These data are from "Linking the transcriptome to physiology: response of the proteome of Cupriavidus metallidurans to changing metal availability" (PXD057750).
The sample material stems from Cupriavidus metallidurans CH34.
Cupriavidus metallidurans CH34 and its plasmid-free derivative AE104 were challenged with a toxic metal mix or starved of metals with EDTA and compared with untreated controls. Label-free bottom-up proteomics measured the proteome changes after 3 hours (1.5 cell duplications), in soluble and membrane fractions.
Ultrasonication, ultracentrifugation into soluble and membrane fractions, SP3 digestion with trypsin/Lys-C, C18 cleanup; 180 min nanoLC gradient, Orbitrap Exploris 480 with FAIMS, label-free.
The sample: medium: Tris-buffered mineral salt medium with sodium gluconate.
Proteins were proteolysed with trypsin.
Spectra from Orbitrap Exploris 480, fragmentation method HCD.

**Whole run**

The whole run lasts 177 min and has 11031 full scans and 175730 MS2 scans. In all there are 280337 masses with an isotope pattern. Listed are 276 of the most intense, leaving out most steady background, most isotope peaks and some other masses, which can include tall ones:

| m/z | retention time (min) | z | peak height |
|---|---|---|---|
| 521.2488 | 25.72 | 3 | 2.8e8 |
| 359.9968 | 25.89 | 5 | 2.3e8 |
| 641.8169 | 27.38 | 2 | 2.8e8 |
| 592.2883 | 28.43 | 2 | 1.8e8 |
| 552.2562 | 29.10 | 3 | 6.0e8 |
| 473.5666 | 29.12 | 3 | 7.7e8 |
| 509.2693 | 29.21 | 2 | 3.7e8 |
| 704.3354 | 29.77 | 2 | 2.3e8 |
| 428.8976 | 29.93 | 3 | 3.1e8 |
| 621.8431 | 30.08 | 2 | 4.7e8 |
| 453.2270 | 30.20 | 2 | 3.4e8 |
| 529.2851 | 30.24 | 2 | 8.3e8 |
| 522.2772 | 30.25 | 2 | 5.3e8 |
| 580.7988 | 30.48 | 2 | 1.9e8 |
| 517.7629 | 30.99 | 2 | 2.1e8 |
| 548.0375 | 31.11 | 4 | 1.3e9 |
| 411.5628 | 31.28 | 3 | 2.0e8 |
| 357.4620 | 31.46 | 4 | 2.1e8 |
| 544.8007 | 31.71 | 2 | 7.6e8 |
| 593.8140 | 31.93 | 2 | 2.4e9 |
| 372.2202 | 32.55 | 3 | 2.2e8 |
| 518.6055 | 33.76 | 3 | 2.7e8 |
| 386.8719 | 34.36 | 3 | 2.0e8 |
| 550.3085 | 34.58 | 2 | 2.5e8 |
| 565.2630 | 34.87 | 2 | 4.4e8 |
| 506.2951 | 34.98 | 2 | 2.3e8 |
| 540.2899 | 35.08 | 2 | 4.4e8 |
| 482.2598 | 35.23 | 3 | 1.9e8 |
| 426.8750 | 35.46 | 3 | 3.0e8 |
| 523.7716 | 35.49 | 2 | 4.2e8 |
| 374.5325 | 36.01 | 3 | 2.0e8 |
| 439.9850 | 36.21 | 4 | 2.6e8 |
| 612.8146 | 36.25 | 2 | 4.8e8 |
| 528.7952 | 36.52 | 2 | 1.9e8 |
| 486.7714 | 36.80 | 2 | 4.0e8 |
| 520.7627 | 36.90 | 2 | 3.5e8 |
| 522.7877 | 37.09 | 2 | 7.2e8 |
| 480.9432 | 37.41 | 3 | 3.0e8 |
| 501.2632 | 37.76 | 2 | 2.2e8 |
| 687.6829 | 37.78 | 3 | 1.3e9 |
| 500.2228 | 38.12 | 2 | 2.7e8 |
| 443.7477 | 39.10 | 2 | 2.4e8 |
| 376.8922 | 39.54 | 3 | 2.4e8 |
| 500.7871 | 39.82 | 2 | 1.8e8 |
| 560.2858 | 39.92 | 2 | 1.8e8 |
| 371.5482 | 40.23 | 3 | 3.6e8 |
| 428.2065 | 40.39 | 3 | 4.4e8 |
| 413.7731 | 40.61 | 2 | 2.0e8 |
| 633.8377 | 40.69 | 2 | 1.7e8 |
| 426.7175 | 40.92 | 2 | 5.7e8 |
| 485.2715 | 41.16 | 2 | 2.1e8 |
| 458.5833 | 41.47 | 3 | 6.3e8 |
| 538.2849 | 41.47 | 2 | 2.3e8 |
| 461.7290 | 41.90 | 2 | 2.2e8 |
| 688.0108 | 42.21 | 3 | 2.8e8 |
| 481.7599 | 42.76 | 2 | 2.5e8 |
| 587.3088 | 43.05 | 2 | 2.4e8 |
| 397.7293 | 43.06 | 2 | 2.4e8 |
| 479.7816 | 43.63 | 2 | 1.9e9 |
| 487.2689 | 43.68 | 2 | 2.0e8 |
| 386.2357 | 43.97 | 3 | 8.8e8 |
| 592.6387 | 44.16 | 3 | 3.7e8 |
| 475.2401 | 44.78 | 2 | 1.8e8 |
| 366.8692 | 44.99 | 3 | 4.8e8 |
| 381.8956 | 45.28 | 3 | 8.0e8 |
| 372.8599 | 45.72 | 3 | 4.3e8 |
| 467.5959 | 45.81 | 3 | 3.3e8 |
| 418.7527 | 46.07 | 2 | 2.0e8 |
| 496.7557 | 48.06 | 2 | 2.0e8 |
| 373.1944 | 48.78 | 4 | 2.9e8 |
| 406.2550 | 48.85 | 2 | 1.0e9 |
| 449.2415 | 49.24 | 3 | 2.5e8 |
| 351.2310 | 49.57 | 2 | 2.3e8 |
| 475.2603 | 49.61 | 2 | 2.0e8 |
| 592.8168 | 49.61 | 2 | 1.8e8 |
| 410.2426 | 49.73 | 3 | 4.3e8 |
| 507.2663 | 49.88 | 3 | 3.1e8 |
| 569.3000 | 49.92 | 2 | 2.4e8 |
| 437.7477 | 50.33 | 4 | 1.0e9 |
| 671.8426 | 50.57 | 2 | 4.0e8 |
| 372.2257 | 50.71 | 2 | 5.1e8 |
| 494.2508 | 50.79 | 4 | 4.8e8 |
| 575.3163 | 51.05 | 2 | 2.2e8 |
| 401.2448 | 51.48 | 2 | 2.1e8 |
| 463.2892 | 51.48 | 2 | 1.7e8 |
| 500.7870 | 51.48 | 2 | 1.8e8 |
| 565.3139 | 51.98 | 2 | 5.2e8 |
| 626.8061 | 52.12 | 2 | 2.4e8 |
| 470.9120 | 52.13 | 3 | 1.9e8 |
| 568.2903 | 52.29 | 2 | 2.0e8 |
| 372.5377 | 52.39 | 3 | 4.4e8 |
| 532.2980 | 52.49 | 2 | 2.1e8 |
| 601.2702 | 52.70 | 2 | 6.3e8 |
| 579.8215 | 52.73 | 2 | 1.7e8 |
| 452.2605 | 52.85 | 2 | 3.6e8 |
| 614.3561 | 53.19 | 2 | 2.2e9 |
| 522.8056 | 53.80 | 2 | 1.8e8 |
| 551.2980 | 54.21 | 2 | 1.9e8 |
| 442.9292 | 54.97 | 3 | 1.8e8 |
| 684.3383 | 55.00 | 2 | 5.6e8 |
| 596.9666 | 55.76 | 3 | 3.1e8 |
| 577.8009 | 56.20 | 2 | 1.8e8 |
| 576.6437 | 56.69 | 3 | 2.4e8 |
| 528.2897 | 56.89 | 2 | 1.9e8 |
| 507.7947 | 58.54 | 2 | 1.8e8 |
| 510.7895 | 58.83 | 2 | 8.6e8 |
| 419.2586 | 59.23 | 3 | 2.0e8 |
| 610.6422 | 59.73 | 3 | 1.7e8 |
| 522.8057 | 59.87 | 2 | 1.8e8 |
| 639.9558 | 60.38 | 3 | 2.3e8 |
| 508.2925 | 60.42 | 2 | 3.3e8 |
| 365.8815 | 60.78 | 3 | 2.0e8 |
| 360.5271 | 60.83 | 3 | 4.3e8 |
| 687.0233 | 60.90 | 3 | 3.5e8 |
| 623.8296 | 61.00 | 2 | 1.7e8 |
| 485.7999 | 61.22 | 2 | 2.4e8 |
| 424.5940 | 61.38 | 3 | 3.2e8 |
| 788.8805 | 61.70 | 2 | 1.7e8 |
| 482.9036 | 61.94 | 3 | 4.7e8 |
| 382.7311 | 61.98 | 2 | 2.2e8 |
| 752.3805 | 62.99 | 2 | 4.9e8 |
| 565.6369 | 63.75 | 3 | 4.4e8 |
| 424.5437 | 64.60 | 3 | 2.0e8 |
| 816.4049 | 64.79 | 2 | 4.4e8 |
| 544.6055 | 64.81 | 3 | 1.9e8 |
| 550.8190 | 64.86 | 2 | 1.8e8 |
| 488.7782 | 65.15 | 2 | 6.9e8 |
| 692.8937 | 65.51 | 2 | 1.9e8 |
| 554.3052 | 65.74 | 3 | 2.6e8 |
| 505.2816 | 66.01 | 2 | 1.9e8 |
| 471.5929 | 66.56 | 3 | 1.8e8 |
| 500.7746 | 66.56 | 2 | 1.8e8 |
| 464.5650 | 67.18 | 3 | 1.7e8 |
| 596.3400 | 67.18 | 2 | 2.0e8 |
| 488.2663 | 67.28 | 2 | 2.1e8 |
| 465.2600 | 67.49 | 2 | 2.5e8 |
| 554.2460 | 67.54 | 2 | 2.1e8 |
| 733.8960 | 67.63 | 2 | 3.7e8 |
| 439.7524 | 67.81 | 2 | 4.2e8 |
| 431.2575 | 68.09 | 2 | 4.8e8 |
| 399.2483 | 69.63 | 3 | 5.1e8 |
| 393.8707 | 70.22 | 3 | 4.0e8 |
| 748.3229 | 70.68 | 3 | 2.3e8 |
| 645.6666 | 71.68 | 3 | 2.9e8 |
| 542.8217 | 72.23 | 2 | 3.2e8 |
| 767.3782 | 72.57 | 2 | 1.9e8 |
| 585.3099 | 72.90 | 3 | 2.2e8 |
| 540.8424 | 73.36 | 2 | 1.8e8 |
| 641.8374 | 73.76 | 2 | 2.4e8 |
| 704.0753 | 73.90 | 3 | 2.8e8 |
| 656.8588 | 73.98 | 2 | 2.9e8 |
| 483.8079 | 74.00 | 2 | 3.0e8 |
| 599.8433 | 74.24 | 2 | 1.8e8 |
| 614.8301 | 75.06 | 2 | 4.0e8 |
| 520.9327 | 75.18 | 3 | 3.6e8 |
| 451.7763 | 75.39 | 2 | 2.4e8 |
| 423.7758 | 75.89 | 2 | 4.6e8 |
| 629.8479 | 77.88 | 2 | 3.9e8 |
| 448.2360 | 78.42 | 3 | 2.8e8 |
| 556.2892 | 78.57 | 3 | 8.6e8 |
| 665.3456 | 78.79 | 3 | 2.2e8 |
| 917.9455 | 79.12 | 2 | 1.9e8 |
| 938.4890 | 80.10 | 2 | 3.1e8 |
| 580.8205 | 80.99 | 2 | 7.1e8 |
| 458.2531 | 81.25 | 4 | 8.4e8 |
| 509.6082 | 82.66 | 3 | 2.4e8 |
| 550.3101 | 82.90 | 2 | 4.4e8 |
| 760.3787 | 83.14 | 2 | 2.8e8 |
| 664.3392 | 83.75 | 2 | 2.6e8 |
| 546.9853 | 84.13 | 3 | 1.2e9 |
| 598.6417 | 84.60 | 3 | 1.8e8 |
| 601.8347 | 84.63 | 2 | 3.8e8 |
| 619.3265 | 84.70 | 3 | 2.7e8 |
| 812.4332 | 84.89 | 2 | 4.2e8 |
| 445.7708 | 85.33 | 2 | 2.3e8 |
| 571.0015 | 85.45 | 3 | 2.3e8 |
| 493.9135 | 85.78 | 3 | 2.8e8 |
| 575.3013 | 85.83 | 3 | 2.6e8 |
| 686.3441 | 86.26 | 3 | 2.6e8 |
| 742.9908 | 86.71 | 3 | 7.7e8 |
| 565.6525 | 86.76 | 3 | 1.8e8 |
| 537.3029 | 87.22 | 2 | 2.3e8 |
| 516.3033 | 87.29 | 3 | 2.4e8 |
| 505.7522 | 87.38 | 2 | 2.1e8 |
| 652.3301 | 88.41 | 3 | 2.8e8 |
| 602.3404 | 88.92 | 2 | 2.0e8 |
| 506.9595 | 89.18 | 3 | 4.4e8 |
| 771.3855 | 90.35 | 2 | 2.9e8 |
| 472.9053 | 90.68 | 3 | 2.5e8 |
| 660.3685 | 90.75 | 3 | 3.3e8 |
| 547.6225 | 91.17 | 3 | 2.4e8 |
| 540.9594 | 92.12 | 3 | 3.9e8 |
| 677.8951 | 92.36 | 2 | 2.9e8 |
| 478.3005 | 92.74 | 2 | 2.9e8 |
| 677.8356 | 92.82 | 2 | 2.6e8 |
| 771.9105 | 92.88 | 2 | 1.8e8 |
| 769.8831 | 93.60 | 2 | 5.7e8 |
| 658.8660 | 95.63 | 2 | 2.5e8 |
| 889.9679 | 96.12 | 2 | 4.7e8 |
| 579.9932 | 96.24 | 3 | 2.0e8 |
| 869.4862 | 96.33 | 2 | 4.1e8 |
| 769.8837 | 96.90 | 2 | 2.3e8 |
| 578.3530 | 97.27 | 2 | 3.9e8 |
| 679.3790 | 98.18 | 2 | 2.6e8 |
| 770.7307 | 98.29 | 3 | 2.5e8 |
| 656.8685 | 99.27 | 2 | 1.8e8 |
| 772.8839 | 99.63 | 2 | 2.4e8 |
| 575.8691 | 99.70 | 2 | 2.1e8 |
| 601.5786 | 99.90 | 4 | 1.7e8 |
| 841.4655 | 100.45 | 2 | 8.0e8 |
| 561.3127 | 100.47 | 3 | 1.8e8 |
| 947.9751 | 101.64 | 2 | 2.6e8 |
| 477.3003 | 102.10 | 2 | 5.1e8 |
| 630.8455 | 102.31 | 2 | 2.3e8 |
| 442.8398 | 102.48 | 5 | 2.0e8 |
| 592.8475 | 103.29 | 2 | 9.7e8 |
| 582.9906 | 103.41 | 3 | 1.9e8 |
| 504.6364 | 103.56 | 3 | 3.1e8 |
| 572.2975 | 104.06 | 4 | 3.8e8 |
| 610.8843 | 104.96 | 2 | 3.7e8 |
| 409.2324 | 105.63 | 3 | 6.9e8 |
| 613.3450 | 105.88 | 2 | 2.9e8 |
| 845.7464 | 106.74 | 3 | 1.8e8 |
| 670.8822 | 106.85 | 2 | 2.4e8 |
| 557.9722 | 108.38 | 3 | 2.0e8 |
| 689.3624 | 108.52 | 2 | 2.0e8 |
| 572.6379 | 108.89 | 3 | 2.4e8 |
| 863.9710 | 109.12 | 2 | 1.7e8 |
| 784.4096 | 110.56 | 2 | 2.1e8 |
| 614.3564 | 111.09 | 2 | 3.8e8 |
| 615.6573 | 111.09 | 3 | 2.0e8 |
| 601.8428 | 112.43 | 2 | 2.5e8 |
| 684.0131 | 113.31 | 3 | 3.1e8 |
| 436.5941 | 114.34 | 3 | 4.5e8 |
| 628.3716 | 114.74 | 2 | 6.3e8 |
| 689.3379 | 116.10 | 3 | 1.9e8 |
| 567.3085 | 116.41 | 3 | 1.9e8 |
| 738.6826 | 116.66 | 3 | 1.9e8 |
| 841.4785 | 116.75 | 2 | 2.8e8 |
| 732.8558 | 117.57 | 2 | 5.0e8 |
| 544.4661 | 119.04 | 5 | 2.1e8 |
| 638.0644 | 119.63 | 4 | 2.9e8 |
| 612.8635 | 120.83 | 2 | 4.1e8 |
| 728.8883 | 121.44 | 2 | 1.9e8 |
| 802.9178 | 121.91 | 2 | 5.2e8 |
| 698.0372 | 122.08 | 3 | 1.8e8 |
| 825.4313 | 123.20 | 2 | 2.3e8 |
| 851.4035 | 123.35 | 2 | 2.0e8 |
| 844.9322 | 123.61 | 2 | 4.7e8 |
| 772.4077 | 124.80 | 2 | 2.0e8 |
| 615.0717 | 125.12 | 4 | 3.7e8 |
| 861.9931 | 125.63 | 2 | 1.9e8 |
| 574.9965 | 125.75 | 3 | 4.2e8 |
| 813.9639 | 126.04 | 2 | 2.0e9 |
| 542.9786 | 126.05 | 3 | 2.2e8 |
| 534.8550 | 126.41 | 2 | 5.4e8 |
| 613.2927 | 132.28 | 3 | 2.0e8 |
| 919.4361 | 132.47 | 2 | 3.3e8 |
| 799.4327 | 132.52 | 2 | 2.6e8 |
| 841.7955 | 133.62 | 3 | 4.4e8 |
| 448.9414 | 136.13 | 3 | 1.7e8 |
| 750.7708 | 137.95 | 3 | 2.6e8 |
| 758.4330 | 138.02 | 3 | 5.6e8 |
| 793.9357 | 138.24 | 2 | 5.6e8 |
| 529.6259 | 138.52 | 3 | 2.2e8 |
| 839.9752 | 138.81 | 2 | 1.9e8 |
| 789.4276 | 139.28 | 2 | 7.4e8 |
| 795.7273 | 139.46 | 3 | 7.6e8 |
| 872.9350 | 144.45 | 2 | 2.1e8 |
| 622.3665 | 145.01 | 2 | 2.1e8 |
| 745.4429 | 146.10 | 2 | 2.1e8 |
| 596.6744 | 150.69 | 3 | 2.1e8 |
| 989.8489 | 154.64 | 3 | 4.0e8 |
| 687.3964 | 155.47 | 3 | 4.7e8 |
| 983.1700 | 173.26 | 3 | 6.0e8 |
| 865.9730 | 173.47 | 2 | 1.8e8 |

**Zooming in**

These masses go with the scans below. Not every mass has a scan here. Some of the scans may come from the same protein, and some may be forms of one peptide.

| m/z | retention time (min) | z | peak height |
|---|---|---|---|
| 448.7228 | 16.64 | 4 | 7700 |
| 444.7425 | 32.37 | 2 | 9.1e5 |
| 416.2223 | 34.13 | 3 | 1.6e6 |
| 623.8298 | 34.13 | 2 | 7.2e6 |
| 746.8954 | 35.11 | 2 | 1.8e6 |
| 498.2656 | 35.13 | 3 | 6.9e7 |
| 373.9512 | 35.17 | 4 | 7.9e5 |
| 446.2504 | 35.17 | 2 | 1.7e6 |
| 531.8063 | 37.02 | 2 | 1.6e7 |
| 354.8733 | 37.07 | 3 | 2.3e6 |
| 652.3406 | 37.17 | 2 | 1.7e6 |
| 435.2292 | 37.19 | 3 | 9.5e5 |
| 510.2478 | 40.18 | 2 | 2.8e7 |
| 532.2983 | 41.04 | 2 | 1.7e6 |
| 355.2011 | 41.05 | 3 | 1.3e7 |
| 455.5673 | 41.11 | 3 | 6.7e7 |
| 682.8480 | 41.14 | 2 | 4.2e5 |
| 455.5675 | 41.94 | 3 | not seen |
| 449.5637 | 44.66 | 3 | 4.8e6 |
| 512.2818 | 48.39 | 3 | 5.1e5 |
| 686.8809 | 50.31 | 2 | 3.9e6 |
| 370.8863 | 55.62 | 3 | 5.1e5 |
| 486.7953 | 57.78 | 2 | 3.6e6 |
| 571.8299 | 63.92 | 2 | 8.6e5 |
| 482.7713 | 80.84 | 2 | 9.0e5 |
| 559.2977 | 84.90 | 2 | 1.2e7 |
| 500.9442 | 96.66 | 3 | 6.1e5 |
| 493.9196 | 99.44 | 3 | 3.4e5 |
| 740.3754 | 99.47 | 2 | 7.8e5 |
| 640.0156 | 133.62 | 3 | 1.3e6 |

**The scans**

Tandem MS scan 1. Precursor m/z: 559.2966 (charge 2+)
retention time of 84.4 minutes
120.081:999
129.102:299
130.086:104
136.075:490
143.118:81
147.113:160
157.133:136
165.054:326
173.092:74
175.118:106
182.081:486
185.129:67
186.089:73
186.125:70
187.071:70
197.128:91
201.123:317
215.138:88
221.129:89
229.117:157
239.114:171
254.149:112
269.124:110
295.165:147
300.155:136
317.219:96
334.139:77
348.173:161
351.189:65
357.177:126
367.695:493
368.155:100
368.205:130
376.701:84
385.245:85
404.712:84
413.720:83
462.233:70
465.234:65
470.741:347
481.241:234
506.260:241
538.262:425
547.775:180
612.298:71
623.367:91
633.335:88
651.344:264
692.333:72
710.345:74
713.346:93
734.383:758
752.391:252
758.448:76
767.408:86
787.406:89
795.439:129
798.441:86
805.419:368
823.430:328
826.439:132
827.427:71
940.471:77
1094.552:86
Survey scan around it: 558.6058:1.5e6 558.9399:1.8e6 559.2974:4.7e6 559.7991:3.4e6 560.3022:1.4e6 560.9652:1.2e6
Best match: HTEIGLTAIY
Assignment confidence: near certain, 99%
Protein: Small ribosomal subunit protein uS13 (rpsM, Q1LI60)
Marked peaks: 182.081 = y1, 295.165 = y2, 239.114 = b2, 368.155 = b3, 481.241 = b4, 538.262 = b5, 651.344 = b6, 752.391 = b7, 376.701 = b7^2, 823.430 = b8, 633.335 = b6-18, 734.383 = b7-18, 367.695 = b7-18^2, 805.419 = b8-18, 795.439 = a8, 157.133 = AI-28 internal, 173.092 = TA internal, 185.129 = AI internal, 197.128 = LT-18 internal, 215.138 = LT internal, 300.155 = EIG internal, 385.245 = IGLT internal, 136.075 = Y immonium

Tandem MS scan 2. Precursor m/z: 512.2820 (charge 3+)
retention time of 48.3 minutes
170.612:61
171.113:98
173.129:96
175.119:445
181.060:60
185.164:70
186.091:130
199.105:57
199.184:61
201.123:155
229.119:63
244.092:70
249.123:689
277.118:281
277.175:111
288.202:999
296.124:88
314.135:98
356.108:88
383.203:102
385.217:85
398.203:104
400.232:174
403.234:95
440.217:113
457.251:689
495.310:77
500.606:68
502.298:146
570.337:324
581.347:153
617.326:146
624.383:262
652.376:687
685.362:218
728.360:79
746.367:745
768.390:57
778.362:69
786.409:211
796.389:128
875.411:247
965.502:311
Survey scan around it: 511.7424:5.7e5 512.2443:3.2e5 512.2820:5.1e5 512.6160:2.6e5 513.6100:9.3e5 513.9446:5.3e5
Best match: IDRPVAPTDLGPQR
Assignment confidence: near certain, 99%
Protein: Alpha-methylacyl-CoA racemase (Rmet_5019, Q1LD95)
Marked peaks: 175.119 = y1, 400.232 = y3, 457.251 = y4, 570.337 = y5, 685.362 = y6, 786.409 = y7, 229.119 = b2, 385.217 = b3, 581.347 = b5, 652.376 = b6, 965.502 = b9, 383.203 = y3-17, 768.390 = y7-18, 201.123 = a2, 624.383 = a6, 171.113 = VA internal, 199.105 = PT internal, 296.124 = PTD-18 internal, 314.135 = PTD internal
Probably co-isolated: FEEDVDIR/2 at m/z 511.74, with 277.118 = b2, 288.202 = y2, 502.298 = y4, 617.326 = y5, 746.367 = y6, 875.411 = y7

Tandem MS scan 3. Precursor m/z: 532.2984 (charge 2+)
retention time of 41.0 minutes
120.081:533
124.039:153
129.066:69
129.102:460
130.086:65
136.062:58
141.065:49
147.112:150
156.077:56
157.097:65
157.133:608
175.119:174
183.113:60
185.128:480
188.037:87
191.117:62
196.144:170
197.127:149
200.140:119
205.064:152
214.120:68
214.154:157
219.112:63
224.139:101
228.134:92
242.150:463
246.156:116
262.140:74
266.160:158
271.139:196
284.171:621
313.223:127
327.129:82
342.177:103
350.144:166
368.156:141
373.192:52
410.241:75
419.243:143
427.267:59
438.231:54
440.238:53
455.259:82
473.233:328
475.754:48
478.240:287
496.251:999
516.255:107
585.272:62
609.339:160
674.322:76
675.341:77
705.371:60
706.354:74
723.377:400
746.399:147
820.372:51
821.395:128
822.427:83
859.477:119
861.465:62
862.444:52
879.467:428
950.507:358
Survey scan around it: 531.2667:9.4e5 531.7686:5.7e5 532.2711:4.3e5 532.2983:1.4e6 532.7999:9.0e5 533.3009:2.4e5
Best match: IAGVNIPN(deam)HK
Assignment confidence: near certain, 99%
Protein: Small ribosomal subunit protein uS13 (rpsM, Q1LI60)
Marked peaks: 147.112 = y1, 284.171 = y2, 496.251 = y4, 609.339 = y5, 723.377 = y6, 879.467 = y8, 440.238 = y8^2, 950.507 = y9, 475.754 = y9^2, 185.128 = b2, 242.150 = b3, 455.259 = b5, 129.102 = y1-18, 130.086 = y1-17, 266.160 = y2-18, 478.240 = y4-18, 706.354 = y6-17, 862.444 = y8-17, 224.139 = b3-18, 438.231 = b5-17, 157.133 = a2, 214.154 = a3, 427.267 = a5, 129.066 = AG internal, 157.097 = GV internal, 200.140 = NI-28 internal, 214.120 = VN internal, 228.134 = NI internal, 271.139 = GVN internal, 342.177 = AGVN internal, 350.144 = PN(deam)H internal

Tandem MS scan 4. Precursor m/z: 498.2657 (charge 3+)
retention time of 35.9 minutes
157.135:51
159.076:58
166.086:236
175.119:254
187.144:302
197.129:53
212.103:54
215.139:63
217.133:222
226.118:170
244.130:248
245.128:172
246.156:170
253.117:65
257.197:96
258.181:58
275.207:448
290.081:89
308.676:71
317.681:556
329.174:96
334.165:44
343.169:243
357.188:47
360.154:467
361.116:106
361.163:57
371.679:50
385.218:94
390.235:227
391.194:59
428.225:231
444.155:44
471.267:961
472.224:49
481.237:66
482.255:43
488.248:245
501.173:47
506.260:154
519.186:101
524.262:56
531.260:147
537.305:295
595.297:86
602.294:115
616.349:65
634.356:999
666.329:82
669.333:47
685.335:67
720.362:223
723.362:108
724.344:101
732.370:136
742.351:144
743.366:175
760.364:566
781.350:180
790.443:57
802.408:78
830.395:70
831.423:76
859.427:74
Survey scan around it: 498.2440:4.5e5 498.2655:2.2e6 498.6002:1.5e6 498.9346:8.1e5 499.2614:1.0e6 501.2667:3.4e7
Best match: KIC(cam)EATGVPFDKK
Assignment confidence: near certain, 99%
Protein: Small ribosomal subunit protein uS13 (rpsM, Q1LI60)
Marked peaks: 275.207 = y2, 390.235 = y3, 537.305 = y4, 634.356 = y5, 317.681 = y5^2, 790.443 = y7, 531.260 = b4, 602.294 = b5, 760.364 = b7, 859.427 = b8, 257.197 = y2-18, 258.181 = y2-17, 616.349 = y5-18, 308.676 = y5-18^2, 685.335 = b6-18, 343.169 = b6-18^2, 742.351 = b7-18, 371.679 = b7-18^2, 732.370 = a7, 360.154 = PFD internal, 361.116 = C(cam)EA internal, 391.194 = FDK internal, 488.248 = PFDK internal

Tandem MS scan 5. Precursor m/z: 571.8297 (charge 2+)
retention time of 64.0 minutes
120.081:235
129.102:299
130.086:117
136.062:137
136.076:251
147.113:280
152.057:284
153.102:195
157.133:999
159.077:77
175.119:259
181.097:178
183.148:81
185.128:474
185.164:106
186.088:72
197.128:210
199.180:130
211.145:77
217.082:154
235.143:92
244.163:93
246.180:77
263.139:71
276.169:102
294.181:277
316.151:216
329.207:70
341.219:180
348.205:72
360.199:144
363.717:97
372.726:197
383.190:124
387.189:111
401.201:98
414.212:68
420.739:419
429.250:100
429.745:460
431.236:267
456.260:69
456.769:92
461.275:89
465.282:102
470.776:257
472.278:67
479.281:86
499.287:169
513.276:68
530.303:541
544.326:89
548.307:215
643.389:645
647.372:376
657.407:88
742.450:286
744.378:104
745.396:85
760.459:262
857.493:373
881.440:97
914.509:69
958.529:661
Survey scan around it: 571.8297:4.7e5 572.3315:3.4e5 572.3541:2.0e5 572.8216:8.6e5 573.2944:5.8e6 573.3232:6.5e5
Best match: AITDVIVAGQR
Assignment confidence: near certain, 99%
Protein: Malate/L-sulfolactate dehydrogenase (Rmet_5095, Q1LD22)
Marked peaks: 175.119 = y1, 360.199 = y3, 431.236 = y4, 530.303 = y5, 643.389 = y6, 742.450 = y7, 958.529 = y9, 185.128 = b2, 401.201 = b4, 414.212 = y4-17, 513.276 = y5-17, 383.190 = b4-18, 157.133 = a2, 186.088 = GQ internal, 217.082 = TD internal, 316.151 = TDV internal, 341.219 = IVAG internal

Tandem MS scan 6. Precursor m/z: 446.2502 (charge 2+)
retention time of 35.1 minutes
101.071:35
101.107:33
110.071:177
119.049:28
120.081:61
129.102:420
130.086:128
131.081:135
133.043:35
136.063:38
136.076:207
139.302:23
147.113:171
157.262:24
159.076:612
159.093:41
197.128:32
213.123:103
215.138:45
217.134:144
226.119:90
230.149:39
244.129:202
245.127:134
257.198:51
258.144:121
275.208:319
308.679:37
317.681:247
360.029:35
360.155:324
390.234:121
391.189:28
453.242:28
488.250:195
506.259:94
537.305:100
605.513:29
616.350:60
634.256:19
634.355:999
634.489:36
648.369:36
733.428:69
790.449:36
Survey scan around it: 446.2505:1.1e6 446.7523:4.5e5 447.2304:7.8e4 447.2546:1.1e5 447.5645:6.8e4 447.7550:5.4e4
Against scan 4, the neutral mass is about 601.29 Da lighter. Recurring here: that scan's y2, y3, y4, y5, y5^2 and y7. Shifted by that mass: scan 4's b7 to 159.076 (b2 here), b8 to 258.144 (b3 here).
Best match: TGVPFDKK
Assignment confidence: near certain, 99%
Protein: Small ribosomal subunit protein uS13 (rpsM, Q1LI60)
Marked peaks: 147.113 = y1, 275.208 = y2, 390.234 = y3, 537.305 = y4, 634.355 = y5, 317.681 = y5^2, 733.428 = y6, 790.449 = y7, 159.076 = b2, 258.144 = b3, 129.102 = y1-18, 130.086 = y1-17, 257.198 = y2-18, 616.350 = y5-18, 308.679 = y5-18^2, 131.081 = a2, 230.149 = a3, 197.128 = VP internal, 217.134 = PF-28 internal, 244.129 = DK internal, 245.127 = PF internal, 360.155 = PFD internal, 488.250 = PFDK internal, 101.107 = K immonium, 120.081 = F immonium

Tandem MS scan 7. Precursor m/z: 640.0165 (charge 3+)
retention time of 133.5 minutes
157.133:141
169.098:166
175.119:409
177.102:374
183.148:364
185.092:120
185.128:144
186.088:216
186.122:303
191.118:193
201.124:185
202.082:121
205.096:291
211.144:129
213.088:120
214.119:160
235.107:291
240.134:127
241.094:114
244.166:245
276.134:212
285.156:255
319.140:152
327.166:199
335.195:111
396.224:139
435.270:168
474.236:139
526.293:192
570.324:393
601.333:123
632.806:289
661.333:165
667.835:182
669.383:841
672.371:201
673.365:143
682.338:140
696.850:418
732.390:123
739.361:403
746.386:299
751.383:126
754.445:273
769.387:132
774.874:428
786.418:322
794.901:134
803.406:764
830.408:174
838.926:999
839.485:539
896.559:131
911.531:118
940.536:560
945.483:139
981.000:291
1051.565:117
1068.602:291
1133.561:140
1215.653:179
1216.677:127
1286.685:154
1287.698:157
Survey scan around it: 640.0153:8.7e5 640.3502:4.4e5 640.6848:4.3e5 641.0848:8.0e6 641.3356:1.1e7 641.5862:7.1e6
Best match: FGNSLLAFQTGLPHFIR
Assignment confidence: near certain, 99%
Protein: Malate/L-sulfolactate dehydrogenase (Rmet_5095, Q1LD22)
Marked peaks: 175.119 = y1, 435.270 = y3, 669.383 = y5, 335.195 = y5^2, 839.485 = y7, 940.536 = y8, 1068.602 = y9, 1215.653 = y10, 1286.685 = y11, 205.096 = b2, 319.140 = b3, 1051.565 = y9-17, 526.293 = y9-17^2, 177.102 = a2, 1287.698 = y11 isotope

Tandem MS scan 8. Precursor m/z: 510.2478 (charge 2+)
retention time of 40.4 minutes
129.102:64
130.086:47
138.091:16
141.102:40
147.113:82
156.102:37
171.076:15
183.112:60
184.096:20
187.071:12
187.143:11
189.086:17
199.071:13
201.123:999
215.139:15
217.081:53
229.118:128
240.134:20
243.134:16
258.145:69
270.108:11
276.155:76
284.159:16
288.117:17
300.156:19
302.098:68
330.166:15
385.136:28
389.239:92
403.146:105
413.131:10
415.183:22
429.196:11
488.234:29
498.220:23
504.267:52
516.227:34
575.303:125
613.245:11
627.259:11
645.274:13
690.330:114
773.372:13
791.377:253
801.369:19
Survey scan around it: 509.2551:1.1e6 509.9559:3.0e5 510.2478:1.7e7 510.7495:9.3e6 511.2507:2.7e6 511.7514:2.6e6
Best match: DLTDADLEK
Assignment confidence: near certain, 99%
Protein: Small ribosomal subunit protein uS13 (rpsM, Q1LI60)
Marked peaks: 147.113 = y1, 276.155 = y2, 389.239 = y3, 504.267 = y4, 575.303 = y5, 690.330 = y6, 791.377 = y7, 229.118 = b2, 330.166 = b3, 516.227 = b5, 129.102 = y1-18, 130.086 = y1-17, 258.145 = y2-18, 773.372 = y7-18, 498.220 = b5-18, 613.245 = b6-18, 201.123 = a2, 488.234 = a5, 187.071 = DA internal, 187.143 = LT-28 internal, 189.086 = TD-28 internal, 199.071 = TD-18 internal, 215.139 = LT internal, 217.081 = TD internal, 243.134 = LE internal, 270.108 = TDA-18 internal, 288.117 = TDA internal, 300.156 = ADL internal, 302.098 = DAD internal, 403.146 = TDAD internal, 415.183 = DADL internal, 429.196 = ADLE internal

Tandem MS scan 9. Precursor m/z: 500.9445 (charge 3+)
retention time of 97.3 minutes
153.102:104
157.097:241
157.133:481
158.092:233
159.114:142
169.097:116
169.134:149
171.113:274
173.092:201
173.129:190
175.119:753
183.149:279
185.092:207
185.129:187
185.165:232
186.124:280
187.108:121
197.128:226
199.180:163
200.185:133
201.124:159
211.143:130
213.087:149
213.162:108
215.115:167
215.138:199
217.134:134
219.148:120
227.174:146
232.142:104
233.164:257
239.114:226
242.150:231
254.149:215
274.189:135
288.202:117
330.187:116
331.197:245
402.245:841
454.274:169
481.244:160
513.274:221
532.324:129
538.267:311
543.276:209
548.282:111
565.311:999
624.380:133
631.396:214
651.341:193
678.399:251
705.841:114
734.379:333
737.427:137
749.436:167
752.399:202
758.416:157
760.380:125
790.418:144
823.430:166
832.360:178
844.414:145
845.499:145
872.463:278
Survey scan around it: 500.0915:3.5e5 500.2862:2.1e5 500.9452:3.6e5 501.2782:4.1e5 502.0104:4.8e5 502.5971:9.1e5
Compared with scan 1, this peptide measures about 383.23 Da heavier. The peaks in common include that scan's b2, b4, b5, b6, b7 and b8. Shifted by that mass: scan 1's y1 to 565.311 (y5 here), y2 to 678.399 (y6 here).
Best match: HTEIGLTAIYGIGR
Assignment confidence: near certain, 99%
Protein: Small ribosomal subunit protein uS13 (rpsM, Q1LI60)
Marked peaks: 175.119 = y1, 232.142 = y2, 402.245 = y4, 565.311 = y5, 678.399 = y6, 749.436 = y7, 239.114 = b2, 481.244 = b4, 538.267 = b5, 651.341 = b6, 752.399 = b7, 823.430 = b8, 158.092 = y1-17, 215.115 = y2-17, 548.282 = y5-17, 734.379 = b7-18

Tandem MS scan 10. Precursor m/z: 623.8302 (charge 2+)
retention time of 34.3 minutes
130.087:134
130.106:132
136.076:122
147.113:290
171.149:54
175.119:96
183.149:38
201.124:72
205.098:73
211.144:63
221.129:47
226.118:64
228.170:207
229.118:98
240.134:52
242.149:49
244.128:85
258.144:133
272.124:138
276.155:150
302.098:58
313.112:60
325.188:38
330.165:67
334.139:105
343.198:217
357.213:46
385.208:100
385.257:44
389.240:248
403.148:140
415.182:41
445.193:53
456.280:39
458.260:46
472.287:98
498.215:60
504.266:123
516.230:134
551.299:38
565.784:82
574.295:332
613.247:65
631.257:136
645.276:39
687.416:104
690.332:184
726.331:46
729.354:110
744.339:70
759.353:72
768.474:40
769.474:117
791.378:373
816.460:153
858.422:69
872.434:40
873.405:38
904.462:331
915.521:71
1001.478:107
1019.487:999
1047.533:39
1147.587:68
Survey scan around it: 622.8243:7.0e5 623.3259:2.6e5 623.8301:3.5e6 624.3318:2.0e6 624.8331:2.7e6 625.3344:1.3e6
Relative to scan 8, the neutral mass is about 227.16 Da heavier. Recurring here: scan 8's y1, y2, y3, y4, y6 and y7. Shifted by that mass: scan 8's b2 to 456.280 (b4 here).
Best match: VKDLTDADLEK
Assignment confidence: near certain, 99%
Protein: Small ribosomal subunit protein uS13 (rpsM, Q1LI60)
Marked peaks: 147.113 = y1, 276.155 = y2, 389.240 = y3, 504.266 = y4, 690.332 = y6, 791.378 = y7, 904.462 = y8, 1019.487 = y9, 1147.587 = y10, 574.295 = y10^2, 228.170 = b2, 343.198 = b3, 456.280 = b4, 858.422 = b8, 130.087 = y1-17, 258.144 = y2-18, 1001.478 = y9-18, 565.784 = y10-17^2, 211.144 = b2-17, 325.188 = b3-18, 201.124 = DL-28 internal, 229.118 = DL internal, 244.128 = KD internal, 302.098 = DAD internal, 330.165 = DLT internal, 357.213 = KDL internal, 403.148 = TDAD internal, 415.182 = DADL internal, 445.193 = DLTD internal, 458.260 = KDLT internal

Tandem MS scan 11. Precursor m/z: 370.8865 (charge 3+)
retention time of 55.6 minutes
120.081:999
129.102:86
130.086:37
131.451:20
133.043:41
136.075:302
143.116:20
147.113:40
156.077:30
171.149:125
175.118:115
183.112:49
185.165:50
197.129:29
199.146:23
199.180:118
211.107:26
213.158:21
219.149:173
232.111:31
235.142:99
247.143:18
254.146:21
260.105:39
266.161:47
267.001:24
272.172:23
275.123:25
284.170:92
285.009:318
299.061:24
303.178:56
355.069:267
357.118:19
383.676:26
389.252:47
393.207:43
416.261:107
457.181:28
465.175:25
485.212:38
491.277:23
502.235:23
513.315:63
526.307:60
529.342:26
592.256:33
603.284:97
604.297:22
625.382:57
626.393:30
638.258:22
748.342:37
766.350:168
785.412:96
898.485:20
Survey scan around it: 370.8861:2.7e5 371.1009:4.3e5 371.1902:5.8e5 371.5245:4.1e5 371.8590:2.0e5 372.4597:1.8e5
Best match: LLVC(cam)VHTIR
Assignment confidence: very likely, 85%
Competing matches: something unlisted - long shot, 15%
Protein: Malate/L-sulfolactate dehydrogenase (Rmet_5095, Q1LD22)
Marked peaks: 175.118 = y1, 389.252 = y3, 526.307 = y4, 625.382 = y5, 785.412 = y6, 393.207 = y6^2, 199.180 = a2, 133.043 = C(cam) immonium

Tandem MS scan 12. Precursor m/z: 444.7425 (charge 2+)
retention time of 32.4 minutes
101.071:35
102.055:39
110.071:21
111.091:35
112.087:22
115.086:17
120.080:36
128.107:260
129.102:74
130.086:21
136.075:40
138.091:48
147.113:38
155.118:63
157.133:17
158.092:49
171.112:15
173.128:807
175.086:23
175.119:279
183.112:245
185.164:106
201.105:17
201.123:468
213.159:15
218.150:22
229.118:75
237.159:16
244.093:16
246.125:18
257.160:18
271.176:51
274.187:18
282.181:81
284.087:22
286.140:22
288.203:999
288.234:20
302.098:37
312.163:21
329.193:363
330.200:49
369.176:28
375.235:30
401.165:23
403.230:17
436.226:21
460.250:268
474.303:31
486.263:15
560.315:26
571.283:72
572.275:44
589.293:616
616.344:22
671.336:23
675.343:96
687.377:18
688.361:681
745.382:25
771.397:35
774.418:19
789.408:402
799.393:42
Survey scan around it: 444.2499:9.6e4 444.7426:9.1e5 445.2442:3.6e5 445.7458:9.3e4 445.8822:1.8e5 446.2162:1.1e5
Best match: VTVEGDLR
Assignment confidence: near certain, 99%
Protein: Small ribosomal subunit protein uS13 (rpsM, Q1LI60)
Marked peaks: 175.119 = y1, 288.203 = y2, 403.230 = y3, 460.250 = y4, 589.293 = y5, 688.361 = y6, 789.408 = y7, 201.123 = b2, 158.092 = y1-17, 271.176 = y2-17, 571.283 = y5-18, 671.336 = y6-17, 771.397 = y7-18, 183.112 = b2-18, 282.181 = b3-18, 173.128 = a2, 436.226 = parent-17^2, 229.118 = VE internal, 284.087 = EGD-18 internal, 286.140 = VEG internal, 302.098 = EGD internal, 401.165 = VEGD internal, 102.055 = E immonium, 112.087 = R-17 immonium

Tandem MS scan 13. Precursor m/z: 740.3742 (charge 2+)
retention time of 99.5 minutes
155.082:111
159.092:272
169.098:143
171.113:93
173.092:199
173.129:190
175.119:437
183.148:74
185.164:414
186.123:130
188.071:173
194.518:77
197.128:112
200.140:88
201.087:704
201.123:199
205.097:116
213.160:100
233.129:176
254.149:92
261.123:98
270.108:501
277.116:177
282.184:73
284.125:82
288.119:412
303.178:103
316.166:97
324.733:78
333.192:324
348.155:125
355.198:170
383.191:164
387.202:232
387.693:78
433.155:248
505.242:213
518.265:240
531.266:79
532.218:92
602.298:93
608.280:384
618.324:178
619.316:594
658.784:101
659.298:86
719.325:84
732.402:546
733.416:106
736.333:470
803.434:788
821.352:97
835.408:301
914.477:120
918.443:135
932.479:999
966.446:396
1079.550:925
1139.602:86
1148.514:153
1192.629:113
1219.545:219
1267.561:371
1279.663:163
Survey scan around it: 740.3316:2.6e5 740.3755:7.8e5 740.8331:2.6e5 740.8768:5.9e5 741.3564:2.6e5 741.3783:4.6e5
Best match: AESLFEAITSQGAR
Assignment confidence: near certain, 99%
Protein: Malate/L-sulfolactate dehydrogenase (Rmet_5095, Q1LD22)
Marked peaks: 175.119 = y1, 303.178 = y3, 518.265 = y5, 619.316 = y6, 732.402 = y7, 803.434 = y8, 932.479 = y9, 1079.550 = y10, 1192.629 = y11, 1279.663 = y12, 201.087 = b2, 288.119 = b3, 914.477 = y9-18, 531.266 = y10-18^2, 270.108 = b3-18, 383.191 = b4-18, 659.298 = b6-18, 173.092 = a2, 173.129 = SL-28 internal, 201.123 = SL internal, 277.116 = FE internal, 348.155 = FEA internal

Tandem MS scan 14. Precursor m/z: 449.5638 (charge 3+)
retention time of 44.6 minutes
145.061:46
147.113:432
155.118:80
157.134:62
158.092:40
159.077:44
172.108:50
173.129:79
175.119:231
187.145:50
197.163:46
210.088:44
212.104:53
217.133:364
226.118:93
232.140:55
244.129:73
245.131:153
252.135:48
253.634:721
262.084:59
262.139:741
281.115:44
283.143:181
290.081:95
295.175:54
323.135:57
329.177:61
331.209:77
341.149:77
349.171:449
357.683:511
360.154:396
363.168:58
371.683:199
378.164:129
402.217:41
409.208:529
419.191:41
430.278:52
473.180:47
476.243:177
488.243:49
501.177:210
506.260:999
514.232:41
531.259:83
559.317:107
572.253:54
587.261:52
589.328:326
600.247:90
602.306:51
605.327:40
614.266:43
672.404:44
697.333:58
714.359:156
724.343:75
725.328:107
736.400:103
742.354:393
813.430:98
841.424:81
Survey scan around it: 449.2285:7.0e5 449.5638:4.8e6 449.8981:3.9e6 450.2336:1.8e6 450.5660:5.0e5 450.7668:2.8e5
Best match: KIC(cam)EAT(-h2o)GVPFDK
Assignment confidence: very likely, 85%
Competing matches: something unlisted - long shot, 15%
Protein: Small ribosomal subunit protein uS13 (rpsM, Q1LI60)
Marked peaks: 147.113 = y1, 262.139 = y2, 409.208 = y3, 506.260 = y4, 253.634 = y4^2, 605.327 = y5, 402.217 = b3, 531.259 = b4, 742.354 = b7, 371.683 = b7^2, 841.424 = b8, 244.129 = y2-18, 514.232 = b4-17, 724.343 = b7-18, 725.328 = b7-17, 363.168 = b7-17^2, 714.359 = a7, 813.430 = a8, 212.104 = AT(-h2o)G internal, 262.084 = C(cam)E-28 internal, 290.081 = C(cam)E internal, 360.154 = PFD internal

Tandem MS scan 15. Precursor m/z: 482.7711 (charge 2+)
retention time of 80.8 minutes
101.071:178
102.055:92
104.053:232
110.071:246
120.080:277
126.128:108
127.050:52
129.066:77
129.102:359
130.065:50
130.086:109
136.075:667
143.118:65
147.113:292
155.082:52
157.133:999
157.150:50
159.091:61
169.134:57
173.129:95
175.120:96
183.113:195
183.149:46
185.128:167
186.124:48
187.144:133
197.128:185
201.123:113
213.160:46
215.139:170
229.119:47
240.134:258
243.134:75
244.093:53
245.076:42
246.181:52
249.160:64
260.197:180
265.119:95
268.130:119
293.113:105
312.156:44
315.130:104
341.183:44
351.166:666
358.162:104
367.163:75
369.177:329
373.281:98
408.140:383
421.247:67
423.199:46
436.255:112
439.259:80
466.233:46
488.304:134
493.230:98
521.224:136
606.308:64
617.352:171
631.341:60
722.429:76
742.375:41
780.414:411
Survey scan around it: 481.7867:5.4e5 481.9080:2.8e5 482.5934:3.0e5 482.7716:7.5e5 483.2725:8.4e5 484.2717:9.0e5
Best match: ALYEDLLK
Assignment confidence: near certain, 99%
Protein: Malate/L-sulfolactate dehydrogenase (Rmet_5095, Q1LD22)
Marked peaks: 147.113 = y1, 260.197 = y2, 373.281 = y3, 488.304 = y4, 617.352 = y5, 780.414 = y6, 185.128 = b2, 129.102 = y1-18, 130.086 = y1-17, 157.133 = a2, 358.162 = EDL internal, 408.140 = YED internal, 521.224 = LYED internal, 102.055 = E immonium, 136.075 = Y immonium

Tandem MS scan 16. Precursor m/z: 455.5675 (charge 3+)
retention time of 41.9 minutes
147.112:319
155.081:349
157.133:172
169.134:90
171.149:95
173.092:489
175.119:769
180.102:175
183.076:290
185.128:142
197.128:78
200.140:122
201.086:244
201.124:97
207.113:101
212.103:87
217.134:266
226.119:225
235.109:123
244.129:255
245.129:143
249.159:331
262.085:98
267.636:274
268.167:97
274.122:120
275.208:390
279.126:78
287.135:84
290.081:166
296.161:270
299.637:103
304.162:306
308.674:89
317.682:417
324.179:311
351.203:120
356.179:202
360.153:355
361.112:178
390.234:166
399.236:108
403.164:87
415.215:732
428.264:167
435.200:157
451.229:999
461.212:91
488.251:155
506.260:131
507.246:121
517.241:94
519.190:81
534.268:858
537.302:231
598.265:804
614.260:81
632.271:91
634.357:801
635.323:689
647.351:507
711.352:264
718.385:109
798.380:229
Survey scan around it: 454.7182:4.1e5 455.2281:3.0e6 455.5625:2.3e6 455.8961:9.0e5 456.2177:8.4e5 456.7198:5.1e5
Compared with scan 4, this peptide measures about 128.09 Da lighter. Recurring here: scan 4's y2, y3, y4, y5 and y5^2. Shifted by that mass: that scan's b4 to 403.164 (b3 here), b7 to 632.271 (b6 here).
Best match: IC(cam)EATGVPFDKK
Assignment confidence: near certain, 99%
Protein: Small ribosomal subunit protein uS13 (rpsM, Q1LI60)
Marked peaks: 147.112 = y1, 275.208 = y2, 390.234 = y3, 537.302 = y4, 634.357 = y5, 317.682 = y5^2, 274.122 = b2, 403.164 = b3, 632.271 = b6, 308.674 = y5-18^2, 614.260 = b6-18

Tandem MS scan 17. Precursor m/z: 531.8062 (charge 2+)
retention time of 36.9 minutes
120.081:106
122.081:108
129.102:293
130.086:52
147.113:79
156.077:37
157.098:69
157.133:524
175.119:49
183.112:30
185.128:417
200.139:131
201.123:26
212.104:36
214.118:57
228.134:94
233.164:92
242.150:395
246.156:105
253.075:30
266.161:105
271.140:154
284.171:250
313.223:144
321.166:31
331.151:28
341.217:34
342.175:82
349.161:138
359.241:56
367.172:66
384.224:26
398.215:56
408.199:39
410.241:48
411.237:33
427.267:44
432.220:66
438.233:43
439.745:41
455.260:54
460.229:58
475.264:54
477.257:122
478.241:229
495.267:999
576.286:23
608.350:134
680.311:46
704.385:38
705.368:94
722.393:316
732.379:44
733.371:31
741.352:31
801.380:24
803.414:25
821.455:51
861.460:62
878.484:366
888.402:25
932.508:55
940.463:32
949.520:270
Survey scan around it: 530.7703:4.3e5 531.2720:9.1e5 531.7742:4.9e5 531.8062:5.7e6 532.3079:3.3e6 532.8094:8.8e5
Relative to scan 3, this peptide measures about 0.98 Da lighter. The peaks in common include scan 3's b2, b3, b5, y1 and y2. Shifted by that mass, divided by the ion's charge: that scan's y4 to 495.267, y5 to 608.350, y6 to 722.393, y8 to 878.484, y8^2 to 439.745.
Best match: IAGVNIPNHK
Assignment confidence: near certain, 99%
Protein: Small ribosomal subunit protein uS13 (rpsM, Q1LI60)
Marked peaks: 147.113 = y1, 284.171 = y2, 398.215 = y3, 495.267 = y4, 608.350 = y5, 722.393 = y6, 821.455 = y7, 411.237 = y7^2, 878.484 = y8, 439.745 = y8^2, 949.520 = y9, 475.264 = y9^2, 185.128 = b2, 242.150 = b3, 341.217 = b4, 455.260 = b5, 129.102 = y1-18, 130.086 = y1-17, 266.161 = y2-18, 477.257 = y4-18, 478.241 = y4-17, 705.368 = y6-17, 861.460 = y8-17, 438.233 = b5-17, 157.133 = a2, 313.223 = a4, 427.267 = a5, 157.098 = GV internal, 200.139 = NI-28 internal, 212.104 = PN internal, 214.118 = VN internal, 228.134 = NI internal, 271.140 = GVN internal, 342.175 = AGVN internal, 349.161 = PNH internal, 384.224 = GVNI internal

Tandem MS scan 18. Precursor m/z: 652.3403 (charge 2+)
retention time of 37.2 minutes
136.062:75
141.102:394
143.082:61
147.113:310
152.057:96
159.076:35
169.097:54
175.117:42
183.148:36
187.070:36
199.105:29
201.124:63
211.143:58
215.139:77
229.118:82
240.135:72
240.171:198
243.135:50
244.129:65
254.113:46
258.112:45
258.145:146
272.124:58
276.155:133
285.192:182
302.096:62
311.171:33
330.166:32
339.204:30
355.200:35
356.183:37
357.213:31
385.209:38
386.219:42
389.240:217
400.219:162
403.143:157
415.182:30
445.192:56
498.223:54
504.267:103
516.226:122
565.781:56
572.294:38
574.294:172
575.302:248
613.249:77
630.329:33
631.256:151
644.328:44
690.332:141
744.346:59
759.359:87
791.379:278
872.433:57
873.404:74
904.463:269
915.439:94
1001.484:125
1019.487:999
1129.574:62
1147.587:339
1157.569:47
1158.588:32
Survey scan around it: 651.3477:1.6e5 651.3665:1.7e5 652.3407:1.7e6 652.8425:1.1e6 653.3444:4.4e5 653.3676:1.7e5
Against scan 10, this peptide measures about 57.02 Da heavier. Shared peaks include that scan's y3, y4, y6, y7, y8, y9, y10 and y10^2. Moved by the same mass: scan 10's b2 to 285.192, b3 to 400.219, b8 to 915.439.
Best match: (cam)-VKDLTDADLEK
Assignment confidence: very likely, 85%
Competing matches: something unlisted - long shot, 15%
Protein: Small ribosomal subunit protein uS13 (rpsM, Q1LI60)
Marked peaks: 147.113 = y1, 276.155 = y2, 389.240 = y3, 504.267 = y4, 575.302 = y5, 690.332 = y6, 791.379 = y7, 904.463 = y8, 1019.487 = y9, 1147.587 = y10, 574.294 = y10^2, 285.192 = b2, 400.219 = b3, 915.439 = b8, 1157.569 = b10, 258.145 = y2-18, 1001.484 = y9-18, 1129.574 = y10-18, 565.781 = y10-17^2, 356.183 = b6-18^2, 159.076 = DA-28 internal, 187.070 = DA internal, 201.124 = DL-28 internal, 215.139 = LT internal, 229.118 = DL internal, 243.135 = LE internal, 244.129 = KD internal, 302.096 = DAD internal, 330.166 = DLT internal, 357.213 = KDL internal, 403.143 = TDAD internal, 415.182 = DADL internal, 445.192 = DLTD internal

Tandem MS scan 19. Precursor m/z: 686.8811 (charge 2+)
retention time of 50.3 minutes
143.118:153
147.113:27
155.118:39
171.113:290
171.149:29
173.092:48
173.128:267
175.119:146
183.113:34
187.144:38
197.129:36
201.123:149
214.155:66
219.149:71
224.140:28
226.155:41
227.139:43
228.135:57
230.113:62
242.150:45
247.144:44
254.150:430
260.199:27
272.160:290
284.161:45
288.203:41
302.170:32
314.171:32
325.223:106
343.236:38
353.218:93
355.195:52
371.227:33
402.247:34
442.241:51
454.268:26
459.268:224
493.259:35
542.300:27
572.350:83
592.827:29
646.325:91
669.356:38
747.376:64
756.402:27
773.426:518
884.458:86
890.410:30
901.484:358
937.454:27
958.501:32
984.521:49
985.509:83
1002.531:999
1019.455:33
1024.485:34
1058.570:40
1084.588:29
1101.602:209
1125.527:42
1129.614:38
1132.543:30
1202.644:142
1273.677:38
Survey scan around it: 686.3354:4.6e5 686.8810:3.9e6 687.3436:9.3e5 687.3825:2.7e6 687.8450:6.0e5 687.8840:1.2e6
Best match: VATVTQSNIGNLR
Assignment confidence: near certain, 99%
Protein: Glycine zipper 2TM domain-containing protein (Rmet_0849, Q1LQ41)
Marked peaks: 175.119 = y1, 288.203 = y2, 402.247 = y3, 459.268 = y4, 572.350 = y5, 773.426 = y7, 901.484 = y8, 1002.531 = y9, 1101.602 = y10, 1202.644 = y11, 1273.677 = y12, 171.113 = b2, 272.160 = b3, 371.227 = b4, 442.241 = y4-17, 756.402 = y7-17, 884.458 = y8-17, 984.521 = y9-18, 985.509 = y9-17, 493.259 = y9-17^2, 542.300 = y10-18^2, 592.827 = y11-18^2, 254.150 = b3-18, 353.218 = b4-18, 454.268 = b5-18, 669.356 = b7-18, 143.118 = a2, 343.236 = a4, 173.092 = AT internal, 173.128 = TV-28 internal, 183.113 = TV-18 internal, 201.123 = TV internal, 228.135 = NI internal, 230.113 = TQ internal, 284.161 = TVT-18 internal, 302.170 = TVT internal

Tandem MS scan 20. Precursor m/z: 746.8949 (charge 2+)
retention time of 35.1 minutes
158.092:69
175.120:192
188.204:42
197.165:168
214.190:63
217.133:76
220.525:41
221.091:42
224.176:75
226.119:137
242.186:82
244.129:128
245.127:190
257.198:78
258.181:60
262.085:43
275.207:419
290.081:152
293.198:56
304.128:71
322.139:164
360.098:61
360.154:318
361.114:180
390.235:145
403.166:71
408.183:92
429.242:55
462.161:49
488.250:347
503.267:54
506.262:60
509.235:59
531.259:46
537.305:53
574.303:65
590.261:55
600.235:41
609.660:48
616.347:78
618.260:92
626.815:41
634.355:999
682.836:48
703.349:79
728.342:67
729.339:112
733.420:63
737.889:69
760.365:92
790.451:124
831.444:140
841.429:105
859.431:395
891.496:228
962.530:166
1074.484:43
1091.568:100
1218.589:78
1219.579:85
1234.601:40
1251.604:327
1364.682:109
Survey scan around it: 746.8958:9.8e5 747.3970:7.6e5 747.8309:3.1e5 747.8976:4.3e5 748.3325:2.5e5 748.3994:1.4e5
The same neutral mass as scan 4, in a different charge state. The peaks in common include that scan's b4, b7, b8, y2, y3, y4, y5 and y7.
Best match: KIC(cam)EATGVPFDKK
Assignment confidence: near certain, 99%
Protein: Small ribosomal subunit protein uS13 (rpsM, Q1LI60)
Marked peaks: 275.207 = y2, 390.235 = y3, 537.305 = y4, 634.355 = y5, 733.420 = y6, 790.451 = y7, 891.496 = y8, 962.530 = y9, 1091.568 = y10, 1251.604 = y11, 1364.682 = y12, 682.836 = y12^2, 242.186 = b2, 531.259 = b4, 703.349 = b6, 760.365 = b7, 859.431 = b8, 1218.589 = b11, 257.198 = y2-18, 258.181 = y2-17, 616.347 = y5-18, 1234.601 = y11-17, 224.176 = b2-18, 841.429 = b8-18, 214.190 = a2, 503.267 = a4, 831.444 = a8, 737.889 = parent-18^2, 217.133 = PF-28 internal, 244.129 = DK internal, 245.127 = PF internal, 262.085 = C(cam)E-28 internal, 290.081 = C(cam)E internal, 360.154 = PFD internal, 403.166 = IC(cam)E internal, 488.250 = PFDK internal

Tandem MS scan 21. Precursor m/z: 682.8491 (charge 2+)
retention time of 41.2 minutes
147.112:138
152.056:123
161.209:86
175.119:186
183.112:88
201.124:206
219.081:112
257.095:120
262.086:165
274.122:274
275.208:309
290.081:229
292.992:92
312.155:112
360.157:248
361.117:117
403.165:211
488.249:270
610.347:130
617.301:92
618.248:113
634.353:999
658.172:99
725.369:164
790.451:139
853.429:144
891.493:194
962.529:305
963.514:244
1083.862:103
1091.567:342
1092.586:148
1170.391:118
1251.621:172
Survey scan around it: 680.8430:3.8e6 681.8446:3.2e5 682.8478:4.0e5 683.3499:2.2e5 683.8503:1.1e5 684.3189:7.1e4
Same neutral mass as scan 16, in a different charge state. Shared peaks include scan 16's b2, b3, y1, y2 and y5.
Best match: IC(cam)EATGVPFDKK
Assignment confidence: near certain, 99%
Protein: Small ribosomal subunit protein uS13 (rpsM, Q1LI60)
Marked peaks: 147.112 = y1, 275.208 = y2, 634.353 = y5, 790.451 = y7, 891.493 = y8, 962.529 = y9, 1091.567 = y10, 1251.621 = y11, 274.122 = b2, 403.165 = b3, 617.301 = y11-18^2, 262.086 = C(cam)E-28 internal, 290.081 = C(cam)E internal, 360.157 = PFD internal, 361.117 = C(cam)EA internal, 488.249 = PFDK internal

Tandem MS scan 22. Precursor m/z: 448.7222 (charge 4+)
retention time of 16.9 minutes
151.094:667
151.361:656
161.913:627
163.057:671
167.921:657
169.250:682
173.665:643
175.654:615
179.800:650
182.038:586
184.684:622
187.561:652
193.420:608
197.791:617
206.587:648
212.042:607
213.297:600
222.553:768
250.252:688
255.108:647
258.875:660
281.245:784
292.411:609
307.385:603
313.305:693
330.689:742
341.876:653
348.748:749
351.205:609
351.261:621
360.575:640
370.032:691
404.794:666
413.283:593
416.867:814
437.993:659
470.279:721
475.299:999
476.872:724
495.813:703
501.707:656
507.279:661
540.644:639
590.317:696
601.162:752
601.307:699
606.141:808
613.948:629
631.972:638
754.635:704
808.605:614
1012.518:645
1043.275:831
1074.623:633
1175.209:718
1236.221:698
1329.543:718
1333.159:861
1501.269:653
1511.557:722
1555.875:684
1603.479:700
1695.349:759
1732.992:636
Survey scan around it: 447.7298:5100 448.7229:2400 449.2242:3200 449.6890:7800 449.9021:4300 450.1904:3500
Best match: no peptide assigned

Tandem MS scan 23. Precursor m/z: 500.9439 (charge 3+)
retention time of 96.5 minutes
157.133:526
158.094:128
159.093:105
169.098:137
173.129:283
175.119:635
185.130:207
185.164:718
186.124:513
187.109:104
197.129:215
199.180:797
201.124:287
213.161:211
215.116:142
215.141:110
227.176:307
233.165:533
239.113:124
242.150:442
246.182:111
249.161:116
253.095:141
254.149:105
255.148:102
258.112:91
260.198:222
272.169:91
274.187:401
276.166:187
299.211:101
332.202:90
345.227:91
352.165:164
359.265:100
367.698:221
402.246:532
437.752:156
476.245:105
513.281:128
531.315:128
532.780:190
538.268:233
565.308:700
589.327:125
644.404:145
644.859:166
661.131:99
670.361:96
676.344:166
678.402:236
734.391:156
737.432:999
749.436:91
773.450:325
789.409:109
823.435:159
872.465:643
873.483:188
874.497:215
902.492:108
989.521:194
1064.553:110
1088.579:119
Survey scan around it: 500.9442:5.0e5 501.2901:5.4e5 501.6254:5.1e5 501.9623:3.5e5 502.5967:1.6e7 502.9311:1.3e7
The same precursor as scan 9. Shared peaks include scan 9's b2, b5, b8, y1, y4, y5, y6 and y7.
Best match: HTEIGLTAIYGIGR
Assignment confidence: near certain, 99%
Protein: Small ribosomal subunit protein uS13 (rpsM, Q1LI60)
Marked peaks: 175.119 = y1, 345.227 = y3, 402.246 = y4, 565.308 = y5, 678.402 = y6, 749.436 = y7, 239.113 = b2, 538.268 = b5, 823.435 = b8, 158.094 = y1-17, 215.116 = y2-17, 734.391 = b7-18, 367.698 = b7-18^2

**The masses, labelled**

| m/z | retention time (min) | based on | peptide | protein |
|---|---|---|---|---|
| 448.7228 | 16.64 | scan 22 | unknown | - |
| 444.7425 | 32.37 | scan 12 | VTVEGDLR | rpsM |
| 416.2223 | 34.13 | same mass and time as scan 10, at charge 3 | VKDLTDADLEK | rpsM |
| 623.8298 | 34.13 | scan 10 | VKDLTDADLEK | rpsM |
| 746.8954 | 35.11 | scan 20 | KIC(cam)EATGVPFDKK | rpsM |
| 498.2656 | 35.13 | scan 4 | KIC(cam)EATGVPFDKK | rpsM |
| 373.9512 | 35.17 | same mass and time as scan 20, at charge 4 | KIC(cam)EATGVPFDKK | rpsM |
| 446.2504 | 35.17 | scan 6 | TGVPFDKK | rpsM |
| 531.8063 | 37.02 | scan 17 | IAGVNIPNHK | rpsM |
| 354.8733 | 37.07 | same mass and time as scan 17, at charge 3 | IAGVNIPNHK | rpsM |
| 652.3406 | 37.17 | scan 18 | (cam)-VKDLTDADLEK | rpsM |
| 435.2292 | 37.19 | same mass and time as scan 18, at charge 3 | (cam)-VKDLTDADLEK | rpsM |
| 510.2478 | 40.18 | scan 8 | DLTDADLEK | rpsM |
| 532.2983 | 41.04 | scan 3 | IAGVNIPN(deam)HK | rpsM |
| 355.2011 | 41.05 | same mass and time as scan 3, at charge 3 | IAGVNIPN(deam)HK | rpsM |
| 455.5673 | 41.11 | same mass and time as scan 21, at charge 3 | IC(cam)EATGVPFDKK | rpsM |
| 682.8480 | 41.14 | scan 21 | IC(cam)EATGVPFDKK | rpsM |
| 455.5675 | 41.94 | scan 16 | IC(cam)EATGVPFDKK | rpsM |
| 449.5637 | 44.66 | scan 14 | KIC(cam)EAT(-h2o)GVPFDK | rpsM |
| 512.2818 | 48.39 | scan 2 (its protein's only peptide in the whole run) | IDRPVAPTDLGPQR | Alpha-methylacyl-CoA racemase (Q1LD95) (rests on one peptide) |
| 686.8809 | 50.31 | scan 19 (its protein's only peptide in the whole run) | VATVTQSNIGNLR | Glycine zipper 2TM domain-containing protein (Q1LQ41) (rests on one peptide) |
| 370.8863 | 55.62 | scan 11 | LLVC(cam)VHTIR | Malate/L-sulfolactate dehydrogenase (Q1LD22) |
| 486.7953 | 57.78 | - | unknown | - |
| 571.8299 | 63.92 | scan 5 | AITDVIVAGQR | Malate/L-sulfolactate dehydrogenase (Q1LD22) |
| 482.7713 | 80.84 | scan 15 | ALYEDLLK | Malate/L-sulfolactate dehydrogenase (Q1LD22) |
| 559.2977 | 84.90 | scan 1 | HTEIGLTAIY | rpsM |
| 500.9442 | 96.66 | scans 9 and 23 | HTEIGLTAIYGIGR | rpsM |
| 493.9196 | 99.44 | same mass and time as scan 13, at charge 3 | AESLFEAITSQGAR | Malate/L-sulfolactate dehydrogenase (Q1LD22) |
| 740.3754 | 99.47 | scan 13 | AESLFEAITSQGAR | Malate/L-sulfolactate dehydrogenase (Q1LD22) |
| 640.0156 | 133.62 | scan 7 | FGNSLLAFQTGLPHFIR | Malate/L-sulfolactate dehydrogenase (Q1LD22) |

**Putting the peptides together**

- Scans 1, 3, 4, 6, 8, 9, 10, 12, 14, 16, 17, 18, 20, 21 and 23: 10 peptides of Small ribosomal subunit protein uS13 (rpsM, Q1LI60). These scans cover residues 4-27, 32-55 and 63-70 of its 121 residues.
- Scans 5, 7, 11, 13 and 15: 5 peptides of Malate/L-sulfolactate dehydrogenase (Rmet_5095, Q1LD22). These scans cover residues 32-42, 53-61, 87-103, 291-304 and 327-334 of its 336 residues.